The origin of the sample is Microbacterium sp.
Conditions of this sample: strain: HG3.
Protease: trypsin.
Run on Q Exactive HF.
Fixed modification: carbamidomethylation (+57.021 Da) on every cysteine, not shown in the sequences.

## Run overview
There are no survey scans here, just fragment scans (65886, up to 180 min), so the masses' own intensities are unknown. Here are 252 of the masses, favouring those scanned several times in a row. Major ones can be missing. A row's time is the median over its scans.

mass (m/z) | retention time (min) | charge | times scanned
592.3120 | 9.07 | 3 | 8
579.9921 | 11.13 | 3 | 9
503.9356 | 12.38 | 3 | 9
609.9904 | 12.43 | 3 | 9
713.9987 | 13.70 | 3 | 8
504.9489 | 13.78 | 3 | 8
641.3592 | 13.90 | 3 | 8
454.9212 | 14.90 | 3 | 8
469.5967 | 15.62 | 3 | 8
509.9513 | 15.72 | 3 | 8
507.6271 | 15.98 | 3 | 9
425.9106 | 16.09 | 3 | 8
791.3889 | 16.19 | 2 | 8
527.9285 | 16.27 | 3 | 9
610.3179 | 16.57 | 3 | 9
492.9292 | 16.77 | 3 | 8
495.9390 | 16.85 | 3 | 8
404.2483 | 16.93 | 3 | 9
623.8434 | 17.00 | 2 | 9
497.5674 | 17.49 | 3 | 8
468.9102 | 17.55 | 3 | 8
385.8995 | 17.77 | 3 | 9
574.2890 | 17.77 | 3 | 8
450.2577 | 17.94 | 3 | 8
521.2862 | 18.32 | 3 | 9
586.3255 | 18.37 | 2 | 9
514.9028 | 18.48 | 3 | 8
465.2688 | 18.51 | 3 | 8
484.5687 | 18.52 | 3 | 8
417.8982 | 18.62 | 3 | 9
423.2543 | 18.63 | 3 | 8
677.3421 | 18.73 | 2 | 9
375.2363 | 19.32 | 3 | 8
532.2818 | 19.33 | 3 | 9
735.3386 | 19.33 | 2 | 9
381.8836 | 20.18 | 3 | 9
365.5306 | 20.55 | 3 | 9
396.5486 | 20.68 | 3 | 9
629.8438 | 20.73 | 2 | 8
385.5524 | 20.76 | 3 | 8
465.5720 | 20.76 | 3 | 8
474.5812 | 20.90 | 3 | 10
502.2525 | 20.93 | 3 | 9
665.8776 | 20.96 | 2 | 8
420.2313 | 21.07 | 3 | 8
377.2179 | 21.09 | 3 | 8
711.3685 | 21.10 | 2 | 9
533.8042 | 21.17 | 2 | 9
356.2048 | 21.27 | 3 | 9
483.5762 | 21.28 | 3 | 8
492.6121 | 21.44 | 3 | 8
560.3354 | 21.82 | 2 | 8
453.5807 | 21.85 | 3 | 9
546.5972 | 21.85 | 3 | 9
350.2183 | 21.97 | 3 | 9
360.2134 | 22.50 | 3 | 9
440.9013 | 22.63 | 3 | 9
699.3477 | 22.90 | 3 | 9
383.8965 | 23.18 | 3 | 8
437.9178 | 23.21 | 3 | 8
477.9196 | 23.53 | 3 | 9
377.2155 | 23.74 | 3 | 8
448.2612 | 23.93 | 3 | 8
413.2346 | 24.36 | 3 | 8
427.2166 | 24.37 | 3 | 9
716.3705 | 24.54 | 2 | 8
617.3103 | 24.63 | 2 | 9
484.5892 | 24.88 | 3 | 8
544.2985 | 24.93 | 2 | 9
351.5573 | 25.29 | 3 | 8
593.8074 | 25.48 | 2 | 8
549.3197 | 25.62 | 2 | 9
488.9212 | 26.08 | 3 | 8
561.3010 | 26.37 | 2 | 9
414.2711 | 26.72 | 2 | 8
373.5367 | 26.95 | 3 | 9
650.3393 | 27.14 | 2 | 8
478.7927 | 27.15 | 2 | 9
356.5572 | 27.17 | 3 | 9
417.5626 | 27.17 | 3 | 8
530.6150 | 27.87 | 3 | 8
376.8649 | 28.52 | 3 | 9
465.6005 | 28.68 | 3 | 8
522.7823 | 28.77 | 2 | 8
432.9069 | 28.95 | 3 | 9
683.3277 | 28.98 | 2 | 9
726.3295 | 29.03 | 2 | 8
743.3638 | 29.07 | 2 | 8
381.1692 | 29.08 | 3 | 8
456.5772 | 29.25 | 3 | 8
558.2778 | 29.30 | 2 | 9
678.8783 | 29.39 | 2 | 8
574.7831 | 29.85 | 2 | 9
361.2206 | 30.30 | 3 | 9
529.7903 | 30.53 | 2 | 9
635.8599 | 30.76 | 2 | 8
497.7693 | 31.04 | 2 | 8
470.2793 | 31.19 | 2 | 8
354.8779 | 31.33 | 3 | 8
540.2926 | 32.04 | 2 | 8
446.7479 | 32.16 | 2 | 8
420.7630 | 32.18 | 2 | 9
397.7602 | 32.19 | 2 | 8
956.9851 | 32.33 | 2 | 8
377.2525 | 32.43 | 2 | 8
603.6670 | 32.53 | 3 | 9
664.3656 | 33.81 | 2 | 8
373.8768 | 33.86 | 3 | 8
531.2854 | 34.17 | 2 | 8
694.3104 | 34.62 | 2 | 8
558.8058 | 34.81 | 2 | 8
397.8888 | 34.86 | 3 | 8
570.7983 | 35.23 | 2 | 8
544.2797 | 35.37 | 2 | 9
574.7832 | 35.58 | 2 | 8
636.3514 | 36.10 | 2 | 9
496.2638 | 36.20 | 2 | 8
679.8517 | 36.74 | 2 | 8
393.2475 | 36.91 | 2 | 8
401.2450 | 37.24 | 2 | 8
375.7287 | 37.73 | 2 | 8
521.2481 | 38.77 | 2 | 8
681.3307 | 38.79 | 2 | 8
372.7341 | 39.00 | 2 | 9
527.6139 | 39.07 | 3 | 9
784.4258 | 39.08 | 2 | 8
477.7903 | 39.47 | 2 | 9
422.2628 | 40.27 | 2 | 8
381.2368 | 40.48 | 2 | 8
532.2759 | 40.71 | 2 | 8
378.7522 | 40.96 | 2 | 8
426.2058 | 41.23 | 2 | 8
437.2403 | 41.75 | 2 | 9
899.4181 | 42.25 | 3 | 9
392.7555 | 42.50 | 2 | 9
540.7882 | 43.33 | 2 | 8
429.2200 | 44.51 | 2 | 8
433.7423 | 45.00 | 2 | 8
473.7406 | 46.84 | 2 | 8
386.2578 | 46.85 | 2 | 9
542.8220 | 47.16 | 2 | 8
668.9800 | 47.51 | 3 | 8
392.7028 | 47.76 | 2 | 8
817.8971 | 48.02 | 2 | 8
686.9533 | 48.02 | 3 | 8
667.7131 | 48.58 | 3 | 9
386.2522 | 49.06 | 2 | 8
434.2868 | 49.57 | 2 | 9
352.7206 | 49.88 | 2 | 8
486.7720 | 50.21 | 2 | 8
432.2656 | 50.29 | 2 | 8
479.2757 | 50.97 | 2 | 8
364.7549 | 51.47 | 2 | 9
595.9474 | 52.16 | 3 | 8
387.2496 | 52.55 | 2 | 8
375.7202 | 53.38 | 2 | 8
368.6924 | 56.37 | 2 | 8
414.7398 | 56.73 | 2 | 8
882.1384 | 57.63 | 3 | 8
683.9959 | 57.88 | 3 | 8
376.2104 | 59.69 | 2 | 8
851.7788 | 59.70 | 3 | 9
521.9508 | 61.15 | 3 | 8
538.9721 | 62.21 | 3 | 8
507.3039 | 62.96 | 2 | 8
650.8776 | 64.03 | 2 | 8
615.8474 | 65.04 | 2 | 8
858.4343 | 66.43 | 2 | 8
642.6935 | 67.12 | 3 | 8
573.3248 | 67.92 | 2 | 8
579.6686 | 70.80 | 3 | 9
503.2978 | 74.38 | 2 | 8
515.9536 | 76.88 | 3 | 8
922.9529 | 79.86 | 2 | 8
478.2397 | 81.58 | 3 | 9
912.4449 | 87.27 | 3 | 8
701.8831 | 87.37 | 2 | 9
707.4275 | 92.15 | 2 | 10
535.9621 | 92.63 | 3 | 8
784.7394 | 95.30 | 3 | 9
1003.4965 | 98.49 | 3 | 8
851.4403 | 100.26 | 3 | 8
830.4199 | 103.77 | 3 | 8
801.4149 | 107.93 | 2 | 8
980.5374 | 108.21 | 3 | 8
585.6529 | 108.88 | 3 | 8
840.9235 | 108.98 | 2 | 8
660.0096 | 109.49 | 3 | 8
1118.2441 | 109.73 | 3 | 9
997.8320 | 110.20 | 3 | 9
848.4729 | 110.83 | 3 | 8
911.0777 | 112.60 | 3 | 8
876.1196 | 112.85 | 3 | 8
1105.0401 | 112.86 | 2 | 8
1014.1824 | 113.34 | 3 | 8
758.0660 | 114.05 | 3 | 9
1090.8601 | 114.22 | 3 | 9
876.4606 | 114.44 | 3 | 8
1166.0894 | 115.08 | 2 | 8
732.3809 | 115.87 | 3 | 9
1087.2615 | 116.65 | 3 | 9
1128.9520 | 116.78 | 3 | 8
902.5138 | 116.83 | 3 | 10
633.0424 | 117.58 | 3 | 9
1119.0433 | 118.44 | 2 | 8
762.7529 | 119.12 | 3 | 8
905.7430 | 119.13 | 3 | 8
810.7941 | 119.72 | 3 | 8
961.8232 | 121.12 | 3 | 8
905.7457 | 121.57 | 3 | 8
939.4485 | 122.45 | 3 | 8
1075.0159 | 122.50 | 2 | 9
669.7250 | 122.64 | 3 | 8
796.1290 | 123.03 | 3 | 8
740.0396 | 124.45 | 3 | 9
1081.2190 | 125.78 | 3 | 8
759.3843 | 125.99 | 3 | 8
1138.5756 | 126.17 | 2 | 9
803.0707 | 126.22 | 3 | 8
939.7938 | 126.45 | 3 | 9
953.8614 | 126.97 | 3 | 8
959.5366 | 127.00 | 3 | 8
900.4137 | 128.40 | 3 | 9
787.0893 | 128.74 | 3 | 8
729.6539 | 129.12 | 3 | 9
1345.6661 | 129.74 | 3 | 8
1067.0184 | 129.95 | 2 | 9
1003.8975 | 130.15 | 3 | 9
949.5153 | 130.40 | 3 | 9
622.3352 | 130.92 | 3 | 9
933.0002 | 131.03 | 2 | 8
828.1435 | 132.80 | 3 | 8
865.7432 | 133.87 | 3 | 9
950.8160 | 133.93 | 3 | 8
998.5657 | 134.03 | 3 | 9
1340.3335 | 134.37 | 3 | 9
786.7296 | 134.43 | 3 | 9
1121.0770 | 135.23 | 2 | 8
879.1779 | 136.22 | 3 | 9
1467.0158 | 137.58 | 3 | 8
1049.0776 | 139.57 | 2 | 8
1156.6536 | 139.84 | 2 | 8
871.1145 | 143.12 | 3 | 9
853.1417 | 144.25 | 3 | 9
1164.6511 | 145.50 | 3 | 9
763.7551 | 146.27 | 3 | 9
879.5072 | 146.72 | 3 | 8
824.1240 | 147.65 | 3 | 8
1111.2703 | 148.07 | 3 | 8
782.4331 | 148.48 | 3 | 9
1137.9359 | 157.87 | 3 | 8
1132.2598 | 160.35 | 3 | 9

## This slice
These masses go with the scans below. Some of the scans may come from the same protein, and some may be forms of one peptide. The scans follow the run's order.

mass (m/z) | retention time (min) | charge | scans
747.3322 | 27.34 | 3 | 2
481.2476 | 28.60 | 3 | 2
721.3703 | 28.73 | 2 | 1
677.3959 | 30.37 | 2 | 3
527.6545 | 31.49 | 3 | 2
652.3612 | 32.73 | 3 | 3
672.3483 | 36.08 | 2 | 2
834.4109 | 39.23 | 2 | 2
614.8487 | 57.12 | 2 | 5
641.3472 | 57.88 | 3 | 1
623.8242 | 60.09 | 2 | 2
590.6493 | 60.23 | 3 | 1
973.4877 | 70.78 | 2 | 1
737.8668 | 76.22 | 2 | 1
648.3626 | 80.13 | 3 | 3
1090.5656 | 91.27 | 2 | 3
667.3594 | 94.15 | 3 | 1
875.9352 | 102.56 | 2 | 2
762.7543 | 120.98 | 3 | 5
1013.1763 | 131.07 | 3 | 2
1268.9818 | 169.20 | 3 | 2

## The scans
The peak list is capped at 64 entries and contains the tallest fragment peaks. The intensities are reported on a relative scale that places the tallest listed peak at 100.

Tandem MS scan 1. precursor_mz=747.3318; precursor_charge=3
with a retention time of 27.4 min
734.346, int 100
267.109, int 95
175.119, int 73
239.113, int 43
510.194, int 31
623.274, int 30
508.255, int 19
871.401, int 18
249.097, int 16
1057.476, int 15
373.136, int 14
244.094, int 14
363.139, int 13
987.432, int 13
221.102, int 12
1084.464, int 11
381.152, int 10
Proposed peptide: HENEISGTTDVADHPEFADR
Confidence in the match: almost certain
Close rivals: none in contention
Peak annotations: 175.119: y1 | 239.113: a2 | 244.094: internal EN | 249.097: b2-H2O | 267.109: b2 | 363.139: b3-H2O | 373.136: internal ENE | 381.152: b3 | 508.255: y4 | 510.194: b4 | 623.274: b5 | 734.346: y6 | 871.401: y7 | 987.432: y18++ | 1057.476: y9 | 1084.464: b10

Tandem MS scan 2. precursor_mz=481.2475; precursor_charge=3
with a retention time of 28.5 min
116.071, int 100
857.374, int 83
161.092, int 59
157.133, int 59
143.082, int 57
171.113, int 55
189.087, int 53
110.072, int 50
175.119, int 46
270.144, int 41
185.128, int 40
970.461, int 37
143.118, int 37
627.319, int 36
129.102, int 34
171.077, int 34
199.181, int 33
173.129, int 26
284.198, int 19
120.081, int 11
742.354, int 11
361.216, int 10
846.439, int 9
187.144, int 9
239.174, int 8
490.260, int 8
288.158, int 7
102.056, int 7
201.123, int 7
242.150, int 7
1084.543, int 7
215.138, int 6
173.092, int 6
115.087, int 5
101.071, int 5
Proposed peptide: STVALIDDHESVR
Confidence in the match: almost certain
Close rivals: none in contention
Peak annotations: 102.056: imm(E) | 110.072: imm(H) | 143.118: internal VA-CO | 157.133: internal AL-CO | 161.092: a2 | 171.077: b2-H2O | 171.113: internal VA | 173.129: internal TV-CO | 175.119: y1 | 185.128: internal AL | 189.087: b2 | 201.123: internal TV | 270.144: b3-H2O | 284.198: internal VAL | 288.158: b3 | 361.216: y3 | 490.260: y4 | 627.319: y5 | 742.354: y6 | 857.374: y7 | 970.461: y8

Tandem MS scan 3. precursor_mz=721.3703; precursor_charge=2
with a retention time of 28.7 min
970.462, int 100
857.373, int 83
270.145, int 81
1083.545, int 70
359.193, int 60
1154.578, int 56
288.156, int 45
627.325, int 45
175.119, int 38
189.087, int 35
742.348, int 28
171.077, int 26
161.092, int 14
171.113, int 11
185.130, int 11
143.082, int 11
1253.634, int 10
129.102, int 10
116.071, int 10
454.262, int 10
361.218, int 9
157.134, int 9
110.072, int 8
The same neutral mass as scan 2, in a different charge state and at about the same time. Shared peaks include that scan's b2, b3, y1, y3, y5, y6, y7 and y8.
Proposed peptide: STVALIDDHESVR
Confidence in the match: almost certain
Close rivals: none in contention
Peak annotations: 110.072: imm(H) | 157.134: internal AL-CO | 161.092: a2 | 171.077: b2-H2O | 171.113: internal VA | 175.119: y1 | 185.130: internal AL | 189.087: b2 | 270.145: b3-H2O | 288.156: b3 | 359.193: b4 | 361.218: y3 | 454.262: b5-H2O | 627.325: y5 | 742.348: y6 | 857.373: y7 | 970.462: y8 | 1083.545: y9 | 1154.578: y10 | 1253.634: y11

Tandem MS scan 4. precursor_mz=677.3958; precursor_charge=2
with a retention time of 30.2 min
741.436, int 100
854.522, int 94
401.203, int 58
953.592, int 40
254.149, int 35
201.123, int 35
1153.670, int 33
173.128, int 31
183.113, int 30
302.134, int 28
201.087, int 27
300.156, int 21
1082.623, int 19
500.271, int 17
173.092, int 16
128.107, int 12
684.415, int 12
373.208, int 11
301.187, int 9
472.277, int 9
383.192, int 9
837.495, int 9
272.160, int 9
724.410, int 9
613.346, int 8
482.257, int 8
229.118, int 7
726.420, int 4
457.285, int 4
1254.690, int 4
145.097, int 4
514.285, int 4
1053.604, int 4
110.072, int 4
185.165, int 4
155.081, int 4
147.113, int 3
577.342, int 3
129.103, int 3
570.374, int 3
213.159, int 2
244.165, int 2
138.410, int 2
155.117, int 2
Proposed peptide: VTAEVIGNLRGPK
Confidence in the match: almost certain
Close rivals: none in contention
Peak annotations: 129.103: y1-H2O | 145.097: internal TA-CO | 147.113: y1 | 155.081: internal GP | 173.092: internal TA | 173.128: a2 | 183.113: b2-H2O | 185.165: internal VI-CO | 201.087: internal AE | 201.123: b2 | 213.159: internal VI | 229.118: internal EV | 244.165: y2 | 254.149: b3-H2O | 272.160: b3 | 300.156: internal AEV | 301.187: y3 | 302.134: internal TAE | 373.208: a4 | 383.192: b4-H2O | 401.203: b4 | 457.285: y4 | 472.277: a5 | 482.257: b5-H2O | 500.271: b5 | 570.374: y5 | 577.342: y11++ | 613.346: b6 | 684.415: y6 | 724.410: y7-NH3 | 741.436: y7 | 837.495: y8-NH3 | 854.522: y8 | 953.592: y9 | 1053.604: b10 | 1082.623: y10 | 1153.670: y11

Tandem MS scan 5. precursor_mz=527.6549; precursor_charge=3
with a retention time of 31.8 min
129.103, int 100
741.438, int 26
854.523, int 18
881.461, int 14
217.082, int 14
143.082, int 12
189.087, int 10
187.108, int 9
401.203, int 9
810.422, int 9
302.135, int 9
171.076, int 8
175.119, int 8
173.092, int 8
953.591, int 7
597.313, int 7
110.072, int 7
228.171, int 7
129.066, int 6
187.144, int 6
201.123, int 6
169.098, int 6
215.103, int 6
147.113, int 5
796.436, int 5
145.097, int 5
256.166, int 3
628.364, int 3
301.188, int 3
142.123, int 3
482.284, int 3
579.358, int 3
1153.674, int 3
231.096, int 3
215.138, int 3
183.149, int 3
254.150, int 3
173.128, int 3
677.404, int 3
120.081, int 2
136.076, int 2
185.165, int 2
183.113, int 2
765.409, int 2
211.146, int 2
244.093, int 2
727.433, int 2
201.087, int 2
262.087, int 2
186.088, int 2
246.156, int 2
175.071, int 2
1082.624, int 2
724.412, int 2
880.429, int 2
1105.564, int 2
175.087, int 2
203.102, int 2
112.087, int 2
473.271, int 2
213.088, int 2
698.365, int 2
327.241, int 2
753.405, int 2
Against scan 4, the neutral mass is about 227.17 Da heavier. The peaks in common include scan 4's y1, y3, y7, y8, y9, y10 and y11. Shifted by that mass: that scan's b4 to 628.364 (b6 here), b5 to 727.433 (b7 here).
Proposed peptide: VKVTAEVIGNLRGPK
Confidence in the match: almost certain
Close rivals: none in contention
Peak annotations: 112.087: imm(R-NH3) | 129.103: y1-H2O | 147.113: y1 | 211.146: b2-NH3 | 228.171: b2 | 301.188: y3 | 302.135: internal TAE | 327.241: b3 | 401.203: internal VTAE | 628.364: b6 | 677.404: y13++ | 724.412: y7-NH3 | 727.433: b7 | 741.438: y7 | 854.523: y8 | 953.591: y9 | 1082.624: y10 | 1153.674: y11

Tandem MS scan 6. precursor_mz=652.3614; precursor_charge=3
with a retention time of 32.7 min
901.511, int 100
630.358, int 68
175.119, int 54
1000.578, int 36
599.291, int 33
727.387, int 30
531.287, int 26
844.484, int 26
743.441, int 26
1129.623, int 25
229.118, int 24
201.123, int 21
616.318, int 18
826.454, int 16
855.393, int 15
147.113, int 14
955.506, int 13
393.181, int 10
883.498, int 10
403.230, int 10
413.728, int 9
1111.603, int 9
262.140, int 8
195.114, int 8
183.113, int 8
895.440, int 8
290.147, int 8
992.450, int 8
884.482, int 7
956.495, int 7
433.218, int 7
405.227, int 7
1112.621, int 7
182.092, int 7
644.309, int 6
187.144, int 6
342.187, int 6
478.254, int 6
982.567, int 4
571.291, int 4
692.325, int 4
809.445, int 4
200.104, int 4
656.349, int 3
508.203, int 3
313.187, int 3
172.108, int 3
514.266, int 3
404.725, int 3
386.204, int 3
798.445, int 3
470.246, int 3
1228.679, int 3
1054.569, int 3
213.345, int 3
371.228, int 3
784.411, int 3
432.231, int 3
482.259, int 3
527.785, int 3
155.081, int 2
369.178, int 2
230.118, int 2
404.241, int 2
Proposed peptide: AGGRQEKVEVGTIVQLDR
Confidence in the match: almost certain
Close rivals: none in contention
Peak annotations: 175.119: y1 | 201.123: internal VE-CO | 229.118: internal VE | 290.147: y2 | 342.187: b4 | 371.228: internal VGTI | 386.204: y3-NH3 | 403.230: y3 | 404.725: b8-H2O++ | 413.728: b8++ | 470.246: b5 | 478.254: b9++ | 514.266: y4-NH3 | 527.785: b10++ | 531.287: y4 | 571.291: a6 | 599.291: b6 | 630.358: y5 | 727.387: b7 | 743.441: y6 | 798.445: y14-H2O++ | 826.454: b8 | 844.484: y7 | 883.498: y8-H2O | 884.482: y8-NH3 | 901.511: y8 | 955.506: b9 | 982.567: y9-H2O | 1000.578: y9 | 1054.569: b10 | 1111.603: b11 | 1129.623: y10 | 1228.679: y11
Likely interfering peptide: QALHYALDMDK/2 at m/z 652.82, with 147.113: y1 | 200.104: b2 | 262.140: y2 | 313.187: b3 | 393.181: y3 | 692.325: y6 | 855.393: y7 | 992.450: y8

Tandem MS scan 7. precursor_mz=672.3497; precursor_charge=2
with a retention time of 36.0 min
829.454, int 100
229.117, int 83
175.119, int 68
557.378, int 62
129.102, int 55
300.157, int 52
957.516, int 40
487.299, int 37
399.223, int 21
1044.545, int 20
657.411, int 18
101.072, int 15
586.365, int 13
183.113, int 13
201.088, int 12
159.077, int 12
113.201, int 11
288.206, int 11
Proposed peptide: IDASQGDAVAQLR
Confidence in the match: almost certain
Close rivals: none in contention
Peak annotations: 101.072: imm(Q) | 159.077: internal AS | 175.119: y1 | 229.117: b2 | 288.206: y2 | 300.157: b3 | 487.299: y4 | 586.365: y5 | 657.411: y6 | 829.454: y8 | 957.516: y9 | 1044.545: y10

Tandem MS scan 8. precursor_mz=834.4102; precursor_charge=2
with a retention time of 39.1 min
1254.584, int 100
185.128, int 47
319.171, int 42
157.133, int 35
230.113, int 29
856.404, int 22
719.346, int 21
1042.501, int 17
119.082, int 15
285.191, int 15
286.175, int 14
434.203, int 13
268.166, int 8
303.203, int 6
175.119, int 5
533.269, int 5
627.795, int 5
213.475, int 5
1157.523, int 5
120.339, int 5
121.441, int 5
Proposed peptide: AITQPDSVHWVDGSR
Confidence in the match: about even
Close rivals: ALTQPDSVHWVDGSR - about even
I/L variants: identical fragment masses.
Peak annotations for the leading candidate: 157.133: a2 | 175.119: y1 | 185.128: b2 | 230.113: internal TQ | 268.166: b3-H2O | 286.175: b3 | 319.171: y3 | 434.203: y4 | 533.269: y5 | 627.795: y11++ | 719.346: y6 | 856.404: y7 | 1042.501: y9 | 1157.523: y10 | 1254.584: y11

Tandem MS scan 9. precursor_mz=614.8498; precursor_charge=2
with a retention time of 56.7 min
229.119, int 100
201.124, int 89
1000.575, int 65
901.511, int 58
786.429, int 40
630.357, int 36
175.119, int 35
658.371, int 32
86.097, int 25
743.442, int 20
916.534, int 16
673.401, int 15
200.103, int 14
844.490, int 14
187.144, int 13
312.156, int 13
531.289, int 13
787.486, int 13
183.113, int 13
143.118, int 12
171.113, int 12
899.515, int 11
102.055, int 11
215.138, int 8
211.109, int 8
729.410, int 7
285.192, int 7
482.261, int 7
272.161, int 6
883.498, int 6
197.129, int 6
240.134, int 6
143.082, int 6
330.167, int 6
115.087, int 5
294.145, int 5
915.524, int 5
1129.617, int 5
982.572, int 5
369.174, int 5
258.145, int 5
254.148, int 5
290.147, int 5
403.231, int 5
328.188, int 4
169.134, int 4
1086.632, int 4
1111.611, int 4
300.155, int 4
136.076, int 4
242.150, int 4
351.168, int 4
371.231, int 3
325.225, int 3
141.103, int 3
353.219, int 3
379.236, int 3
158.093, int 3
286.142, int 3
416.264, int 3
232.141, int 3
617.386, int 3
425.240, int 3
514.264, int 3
Relative to scan 6, the neutral mass is about 726.38 Da lighter. Shared peaks include scan 6's y3, y4, y5, y6, y7, y8, y9 and y10. Shifted by that mass: that scan's b10 to 328.188 (b3 here).
Proposed peptide: VEVGTIVQLDR
Confidence in the match: almost certain
Close rivals: none in contention
Peak annotations: 86.097: imm(L/I) | 102.055: imm(E) | 158.093: y1-NH3 | 175.119: y1 | 187.144: internal TI-CO | 197.129: internal TI-H2O | 201.124: a2 | 211.109: b2-H2O | 215.138: internal TI | 229.119: b2 | 240.134: internal VGT-H2O | 242.150: internal QL | 254.148: internal GTI-H2O | 258.145: internal VGT | 272.161: internal GTI | 286.142: internal EVG | 290.147: y2 | 328.188: b3 | 371.231: internal VGTI | 403.231: y3 | 514.264: y4-NH3 | 531.289: y4 | 630.357: y5 | 743.442: y6 | 844.490: y7 | 883.498: y8-H2O | 901.511: y8 | 982.572: y9-H2O | 1000.575: y9 | 1111.611: y10-H2O | 1129.617: y10
Likely interfering peptide: AAGLELGTVIQR/2 at m/z 614.36, with 143.082: b2 | 200.103: b3 | 416.264: y3 | 673.401: y6 | 915.524: y8

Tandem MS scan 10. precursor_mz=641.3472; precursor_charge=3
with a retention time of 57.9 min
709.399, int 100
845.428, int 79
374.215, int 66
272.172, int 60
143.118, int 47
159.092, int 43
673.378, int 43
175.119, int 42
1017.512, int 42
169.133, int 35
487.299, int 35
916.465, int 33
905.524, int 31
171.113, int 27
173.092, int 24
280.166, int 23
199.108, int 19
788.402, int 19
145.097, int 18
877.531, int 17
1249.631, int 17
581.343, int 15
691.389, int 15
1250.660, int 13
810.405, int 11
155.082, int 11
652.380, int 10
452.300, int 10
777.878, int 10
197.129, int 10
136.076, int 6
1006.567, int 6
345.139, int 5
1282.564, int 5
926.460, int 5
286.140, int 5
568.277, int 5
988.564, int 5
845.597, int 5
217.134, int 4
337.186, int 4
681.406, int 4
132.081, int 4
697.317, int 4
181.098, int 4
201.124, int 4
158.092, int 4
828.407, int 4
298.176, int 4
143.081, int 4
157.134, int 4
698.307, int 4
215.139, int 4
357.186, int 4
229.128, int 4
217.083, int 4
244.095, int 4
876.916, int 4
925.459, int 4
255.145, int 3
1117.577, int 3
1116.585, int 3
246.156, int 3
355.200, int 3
Proposed peptide: RPVVEAGPVTAGDWIGAAR
Confidence in the match: almost certain
Close rivals: none in contention
Peak annotations: 143.081: internal AA | 143.118: internal IG-CO | 145.097: internal TA-CO | 155.082: internal GP | 158.092: y1-NH3 | 159.092: imm(W) | 169.133: internal PV-CO | 171.113: internal IG | 173.092: internal TA | 175.119: y1 | 197.129: internal PV | 201.124: internal VT | 229.128: y2-NH3 | 244.095: internal AGD | 246.156: y2 | 280.166: internal PVT-H2O | 298.176: internal PVT | 345.139: internal TAGD | 355.200: b7++ | 357.186: y4-NH3 | 374.215: y4 | 452.300: b4 | 487.299: y5 | 581.343: b5 | 652.380: b6 | 673.378: y6 | 681.406: a7 | 691.389: b7-H2O | 709.399: b7 | 788.402: y7 | 828.407: y8-NH3 | 845.428: y8 | 877.531: a9 | 905.524: b9 | 916.465: y9 | 988.564: b10-H2O | 1006.567: b10 | 1017.512: y10 | 1116.585: y11

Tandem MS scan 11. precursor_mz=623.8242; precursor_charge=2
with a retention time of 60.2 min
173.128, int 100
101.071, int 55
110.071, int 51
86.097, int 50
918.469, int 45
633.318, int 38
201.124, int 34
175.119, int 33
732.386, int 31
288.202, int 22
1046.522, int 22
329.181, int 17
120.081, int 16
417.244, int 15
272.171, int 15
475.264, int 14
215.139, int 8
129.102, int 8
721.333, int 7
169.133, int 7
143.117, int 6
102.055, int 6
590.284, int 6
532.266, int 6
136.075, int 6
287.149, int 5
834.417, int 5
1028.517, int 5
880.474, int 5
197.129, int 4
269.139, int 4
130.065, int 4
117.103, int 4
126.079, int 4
Proposed peptide: TVQWVTDELR
Confidence in the match: almost certain
Close rivals: none in contention
Peak annotations: 86.097: imm(L/I) | 101.071: imm(Q) | 102.055: imm(E) | 173.128: a2 | 175.119: y1 | 201.124: b2 | 288.202: y2 | 329.181: b3 | 417.244: y3 | 532.266: y4 | 633.318: y5 | 732.386: y6 | 918.469: y7 | 1028.517: y8-H2O | 1046.522: y8

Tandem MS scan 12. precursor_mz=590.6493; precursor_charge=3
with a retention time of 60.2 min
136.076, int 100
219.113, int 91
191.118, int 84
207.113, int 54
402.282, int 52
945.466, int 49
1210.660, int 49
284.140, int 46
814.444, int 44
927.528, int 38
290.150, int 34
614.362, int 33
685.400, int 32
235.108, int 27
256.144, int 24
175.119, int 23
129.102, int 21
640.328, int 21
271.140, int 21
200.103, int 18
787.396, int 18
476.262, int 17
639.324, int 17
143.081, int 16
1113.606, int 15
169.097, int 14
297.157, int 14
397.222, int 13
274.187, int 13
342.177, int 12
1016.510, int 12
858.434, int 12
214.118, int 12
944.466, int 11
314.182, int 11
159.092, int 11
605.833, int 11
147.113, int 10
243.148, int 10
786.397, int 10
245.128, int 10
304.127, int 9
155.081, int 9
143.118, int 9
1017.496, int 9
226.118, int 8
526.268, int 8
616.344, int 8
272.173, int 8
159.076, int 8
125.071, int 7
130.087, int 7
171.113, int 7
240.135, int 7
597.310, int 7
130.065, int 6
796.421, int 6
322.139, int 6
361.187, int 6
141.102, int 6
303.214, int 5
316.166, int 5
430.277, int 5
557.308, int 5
Proposed peptide: FAAAAGAPWLEAPDVRK
Confidence in the match: almost certain
Close rivals: none in contention
Peak annotations: 129.102: y1-H2O | 130.087: y1-NH3 | 141.102: internal AP-CO | 143.081: internal AA | 147.113: y1 | 159.092: imm(W) | 169.097: internal AP | 191.118: a2 | 200.103: internal AAG | 214.118: internal AAA | 219.113: b2 | 226.118: internal GAP | 256.144: internal PW-CO | 271.140: internal AAAG | 284.140: internal PW | 290.150: b3 | 297.157: internal AGAP | 303.214: y2 | 361.187: b4 | 397.222: internal PWL | 402.282: y3 | 526.268: internal PWLE | 557.308: y9++ | 605.833: y10++ | 614.362: y5 | 639.324: b8-H2O | 685.400: y6 | 814.444: y7 | 927.528: y8 | 1113.606: y9 | 1210.660: y10

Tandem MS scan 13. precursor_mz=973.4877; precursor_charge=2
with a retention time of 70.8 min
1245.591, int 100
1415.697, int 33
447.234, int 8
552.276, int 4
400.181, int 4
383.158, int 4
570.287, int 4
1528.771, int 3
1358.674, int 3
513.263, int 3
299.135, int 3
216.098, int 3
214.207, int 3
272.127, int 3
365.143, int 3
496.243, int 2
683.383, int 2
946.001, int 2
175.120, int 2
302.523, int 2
Proposed peptide: QSTTIGIPAEQMIESANR
Confidence in the match: highly likely
Close rivals: none in contention
Peak annotations: 175.120: y1 | 216.098: b2 | 299.135: b3-H2O | 400.181: b4-H2O | 447.234: y4 | 513.263: b5-H2O | 570.287: b6-H2O | 1245.591: y11 | 1358.674: y12 | 1415.697: y13 | 1528.771: y14

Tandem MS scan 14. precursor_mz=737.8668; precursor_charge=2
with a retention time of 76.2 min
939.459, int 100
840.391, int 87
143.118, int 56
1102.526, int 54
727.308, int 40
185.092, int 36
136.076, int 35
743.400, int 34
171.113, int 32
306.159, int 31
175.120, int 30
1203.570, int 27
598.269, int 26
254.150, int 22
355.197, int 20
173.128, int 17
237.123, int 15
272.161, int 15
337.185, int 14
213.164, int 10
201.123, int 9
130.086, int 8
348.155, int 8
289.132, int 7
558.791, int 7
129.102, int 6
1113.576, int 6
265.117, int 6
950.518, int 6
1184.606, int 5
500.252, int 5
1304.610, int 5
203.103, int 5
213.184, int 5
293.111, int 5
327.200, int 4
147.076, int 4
Proposed peptide: GLTTYVIEYEMR
Confidence in the match: almost certain
Close rivals: none in contention
Peak annotations: 136.076: imm(Y) | 143.118: a2 | 171.113: b2 | 175.120: y1 | 185.092: internal TT-H2O | 203.103: internal TT | 237.123: internal TY-CO | 254.150: b3-H2O | 265.117: internal TY | 272.161: b3 | 289.132: y2-NH3 | 293.111: internal EY | 306.159: y2 | 355.197: b4-H2O | 598.269: y4 | 727.308: y5 | 840.391: y6 | 939.459: y7 | 1102.526: y8 | 1203.570: y9 | 1304.610: y10

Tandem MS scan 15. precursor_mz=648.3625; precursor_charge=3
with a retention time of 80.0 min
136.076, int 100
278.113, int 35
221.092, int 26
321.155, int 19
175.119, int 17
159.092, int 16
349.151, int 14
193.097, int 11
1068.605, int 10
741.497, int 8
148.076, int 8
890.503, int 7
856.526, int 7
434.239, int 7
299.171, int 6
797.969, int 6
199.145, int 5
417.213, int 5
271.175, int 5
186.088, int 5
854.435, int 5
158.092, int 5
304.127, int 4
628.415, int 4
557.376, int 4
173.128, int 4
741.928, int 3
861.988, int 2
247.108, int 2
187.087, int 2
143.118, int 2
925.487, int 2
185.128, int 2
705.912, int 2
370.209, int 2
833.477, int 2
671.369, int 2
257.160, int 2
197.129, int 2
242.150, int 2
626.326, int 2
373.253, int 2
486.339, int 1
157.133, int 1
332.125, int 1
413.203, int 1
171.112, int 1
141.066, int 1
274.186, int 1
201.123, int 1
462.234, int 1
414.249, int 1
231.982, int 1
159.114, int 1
Proposed peptide: YGGALASVRPDDLAAIVVR
Confidence in the match: almost certain
Close rivals: none in contention
Peak annotations: 136.076: imm(Y) | 157.133: internal AL-CO | 158.092: y1-NH3 | 175.119: y1 | 185.128: internal AL | 186.088: internal GGA | 193.097: a2 | 199.145: internal VV | 221.092: b2 | 242.150: internal GAL | 257.160: y2-NH3 | 274.186: y2 | 278.113: b3 | 299.171: internal GGAL | 321.155: a4 | 349.151: b4 | 373.253: y3 | 434.239: a5 | 462.234: b5 | 486.339: y4 | 557.376: y5 | 628.415: y6 | 705.912: y13++ | 741.497: y7 | 797.969: y15++ | 833.477: y16++ | 856.526: y8 | 861.988: y17++ | 890.503: y18++ | 1068.605: y10

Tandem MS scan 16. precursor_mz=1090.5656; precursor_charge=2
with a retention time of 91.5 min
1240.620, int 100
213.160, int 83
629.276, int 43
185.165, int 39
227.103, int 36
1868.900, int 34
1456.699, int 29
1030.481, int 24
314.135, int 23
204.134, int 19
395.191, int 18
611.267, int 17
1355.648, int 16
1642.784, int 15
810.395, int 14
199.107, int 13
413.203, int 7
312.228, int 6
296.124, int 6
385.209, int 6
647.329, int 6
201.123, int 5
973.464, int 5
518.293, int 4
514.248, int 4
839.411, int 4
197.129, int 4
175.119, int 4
Proposed peptide: IVVPESVTDPLGYYETNVGK
Confidence in the match: almost certain
Close rivals: none in contention
Peak annotations: 185.165: a2 | 197.129: internal VP | 199.107: internal PE-CO | 201.123: internal VT | 204.134: y2 | 213.160: b2 | 227.103: internal PE | 296.124: internal PES-H2O | 312.228: b3 | 314.135: internal PES | 413.203: internal VPES | 514.248: internal PESVT | 518.293: y5 | 629.276: internal PESVTD | 647.329: y6 | 810.395: y7 | 973.464: y8 | 1030.481: y9 | 1240.620: y11 | 1355.648: y12 | 1456.699: y13 | 1642.784: y15 | 1868.900: y17

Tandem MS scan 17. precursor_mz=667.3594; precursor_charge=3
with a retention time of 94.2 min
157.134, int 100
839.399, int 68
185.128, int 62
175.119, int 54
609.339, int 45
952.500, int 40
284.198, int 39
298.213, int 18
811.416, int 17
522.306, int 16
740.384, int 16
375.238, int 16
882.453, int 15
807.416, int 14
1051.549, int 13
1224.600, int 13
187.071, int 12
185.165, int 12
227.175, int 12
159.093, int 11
Proposed peptide: AILLVEHNLDAAMSFVTR
Confidence in the match: almost certain
Close rivals: none in contention
Peak annotations: 157.134: a2 | 175.119: y1 | 185.128: b2 | 187.071: internal DA | 227.175: internal IL | 298.213: b3 | 375.238: y3 | 522.306: y4 | 609.339: y5 | 740.384: y6 | 811.416: y7 | 882.453: y8 | 1224.600: y11

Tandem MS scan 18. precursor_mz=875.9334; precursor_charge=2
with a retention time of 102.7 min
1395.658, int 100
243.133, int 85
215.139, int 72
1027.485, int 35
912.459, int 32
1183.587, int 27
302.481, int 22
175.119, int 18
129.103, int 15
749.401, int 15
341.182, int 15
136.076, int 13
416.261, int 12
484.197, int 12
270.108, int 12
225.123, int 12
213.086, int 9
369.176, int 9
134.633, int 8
Proposed peptide: ELIPDGVDYAFDAIGR
Confidence in the match: almost certain
Close rivals: none in contention
Peak annotations: 136.076: imm(Y) | 175.119: y1 | 213.086: internal PD | 215.139: a2 | 225.123: b2-H2O | 243.133: b2 | 270.108: internal PDG | 369.176: internal PDGV | 416.261: y4 | 749.401: y7 | 912.459: y8 | 1027.485: y9 | 1183.587: y11 | 1395.658: y13

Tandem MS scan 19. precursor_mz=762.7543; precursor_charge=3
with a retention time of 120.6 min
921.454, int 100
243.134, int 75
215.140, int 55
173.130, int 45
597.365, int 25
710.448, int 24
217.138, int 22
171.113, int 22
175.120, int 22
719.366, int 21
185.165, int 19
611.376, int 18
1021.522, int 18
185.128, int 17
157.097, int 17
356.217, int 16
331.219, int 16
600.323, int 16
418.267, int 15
Proposed peptide: IELAAVLLVDGATVTTDADSLAK
Confidence in the match: highly likely
Close rivals: none in contention
Peak annotations: 171.113: internal AV | 185.128: internal LA | 215.140: a2 | 243.134: b2 | 356.217: b3 | 418.267: y4 | 597.365: b6 | 710.448: b7 | 719.366: y7 | 921.454: y9

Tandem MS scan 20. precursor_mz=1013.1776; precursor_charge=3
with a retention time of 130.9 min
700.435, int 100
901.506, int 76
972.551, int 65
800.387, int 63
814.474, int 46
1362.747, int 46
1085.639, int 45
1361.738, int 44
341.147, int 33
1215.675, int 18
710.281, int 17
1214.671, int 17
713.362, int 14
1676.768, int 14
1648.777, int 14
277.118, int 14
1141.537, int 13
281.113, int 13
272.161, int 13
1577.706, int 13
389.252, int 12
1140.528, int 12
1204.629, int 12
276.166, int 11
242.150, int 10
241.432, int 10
Proposed peptide: not identified
A peptide near this m/z would explain some peaks: RLEENASPENFMSAVFELASNPTLLTR/3 at m/z 1012.84, with 276.166: y2 | 389.252: y3 | 700.435: y6 | 713.362: b6 | 800.387: b7 | 814.474: y7 | 901.506: y8 | 972.551: y9 | 1140.528: b10 | 1214.671: y11 | 1361.738: y12

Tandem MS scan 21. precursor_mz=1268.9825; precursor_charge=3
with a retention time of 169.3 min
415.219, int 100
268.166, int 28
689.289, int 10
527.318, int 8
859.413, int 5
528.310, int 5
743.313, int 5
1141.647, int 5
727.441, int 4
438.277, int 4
Proposed peptide: MNETAAAAVAGTATVADIFTTAQDTAVASLKDLGLPVAE
Confidence in the match: about even
Close rivals: none in contention
Peak annotations: 268.166: internal GLP | 415.219: y4 | 528.310: y5 | 689.289: b7 | 743.313: b8-NH3 | 859.413: b9 | 1141.647: y11

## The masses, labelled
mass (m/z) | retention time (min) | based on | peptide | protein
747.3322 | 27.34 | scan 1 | HENEISGTTDVADHPEFADR | -
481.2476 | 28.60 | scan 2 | STVALIDDHESVR | Response regulator (A0AAJ6ASL8)
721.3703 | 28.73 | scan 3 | STVALIDDHESVR | Response regulator (A0AAJ6ASL8)
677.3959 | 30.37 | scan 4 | VTAEVIGNLRGPK | rplU
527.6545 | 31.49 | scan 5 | VKVTAEVIGNLRGPK | rplU
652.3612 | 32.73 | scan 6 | AGGRQEKVEVGTIVQLDR | rplU
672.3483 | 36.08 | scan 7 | IDASQGDAVAQLR | Alcohol dehydrogenase catalytic domain-containing protein (A0AAD3X5D6)
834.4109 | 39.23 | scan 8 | AITQPDSVHWVDGSR (I or L uncertain) | -
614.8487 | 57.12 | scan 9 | VEVGTIVQLDR | rplU
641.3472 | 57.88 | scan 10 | RPVVEAGPVTAGDWIGAAR | -
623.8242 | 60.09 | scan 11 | TVQWVTDELR | -
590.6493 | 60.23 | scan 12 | FAAAAGAPWLEAPDVRK | -
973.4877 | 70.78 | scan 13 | QSTTIGIPAEQMIESANR | -
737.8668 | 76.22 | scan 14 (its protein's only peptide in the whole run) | GLTTYVIEYEMR | DUF2207 domain-containing protein (A0ACD4B7D0) (rests on one peptide)
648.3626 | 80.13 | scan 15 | YGGALASVRPDDLAAIVVR | -
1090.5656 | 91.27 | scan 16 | IVVPESVTDPLGYYETNVGK | -
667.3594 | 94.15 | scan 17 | AILLVEHNLDAAMSFVTR | -
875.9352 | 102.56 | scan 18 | ELIPDGVDYAFDAIGR | Alcohol dehydrogenase catalytic domain-containing protein (A0AAD3X5D6)
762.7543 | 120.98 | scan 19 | IELAAVLLVDGATVTTDADSLAK | rplU
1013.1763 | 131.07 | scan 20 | unlabelled | -
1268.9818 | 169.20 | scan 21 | MNETAAAAVAGTATVADIFTTAQDTAVASLKDLGLPVAE (uncertain) | -

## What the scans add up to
- Scans 4, 5, 6, 9 and 19: 5 peptides of 50S ribosomal protein L21 (rplU, A0ACD4BAA8, Microbacterium maritypicum). These scans cover residues 8-25 and 34-71 of its 102 residues.
- Scans 7 and 18: 2 peptides of Alcohol dehydrogenase catalytic domain-containing protein (F6W70_09440, A0AAD3X5D6, Microbacterium maritypicum). These scans cover residues 234-262 of its 365 residues.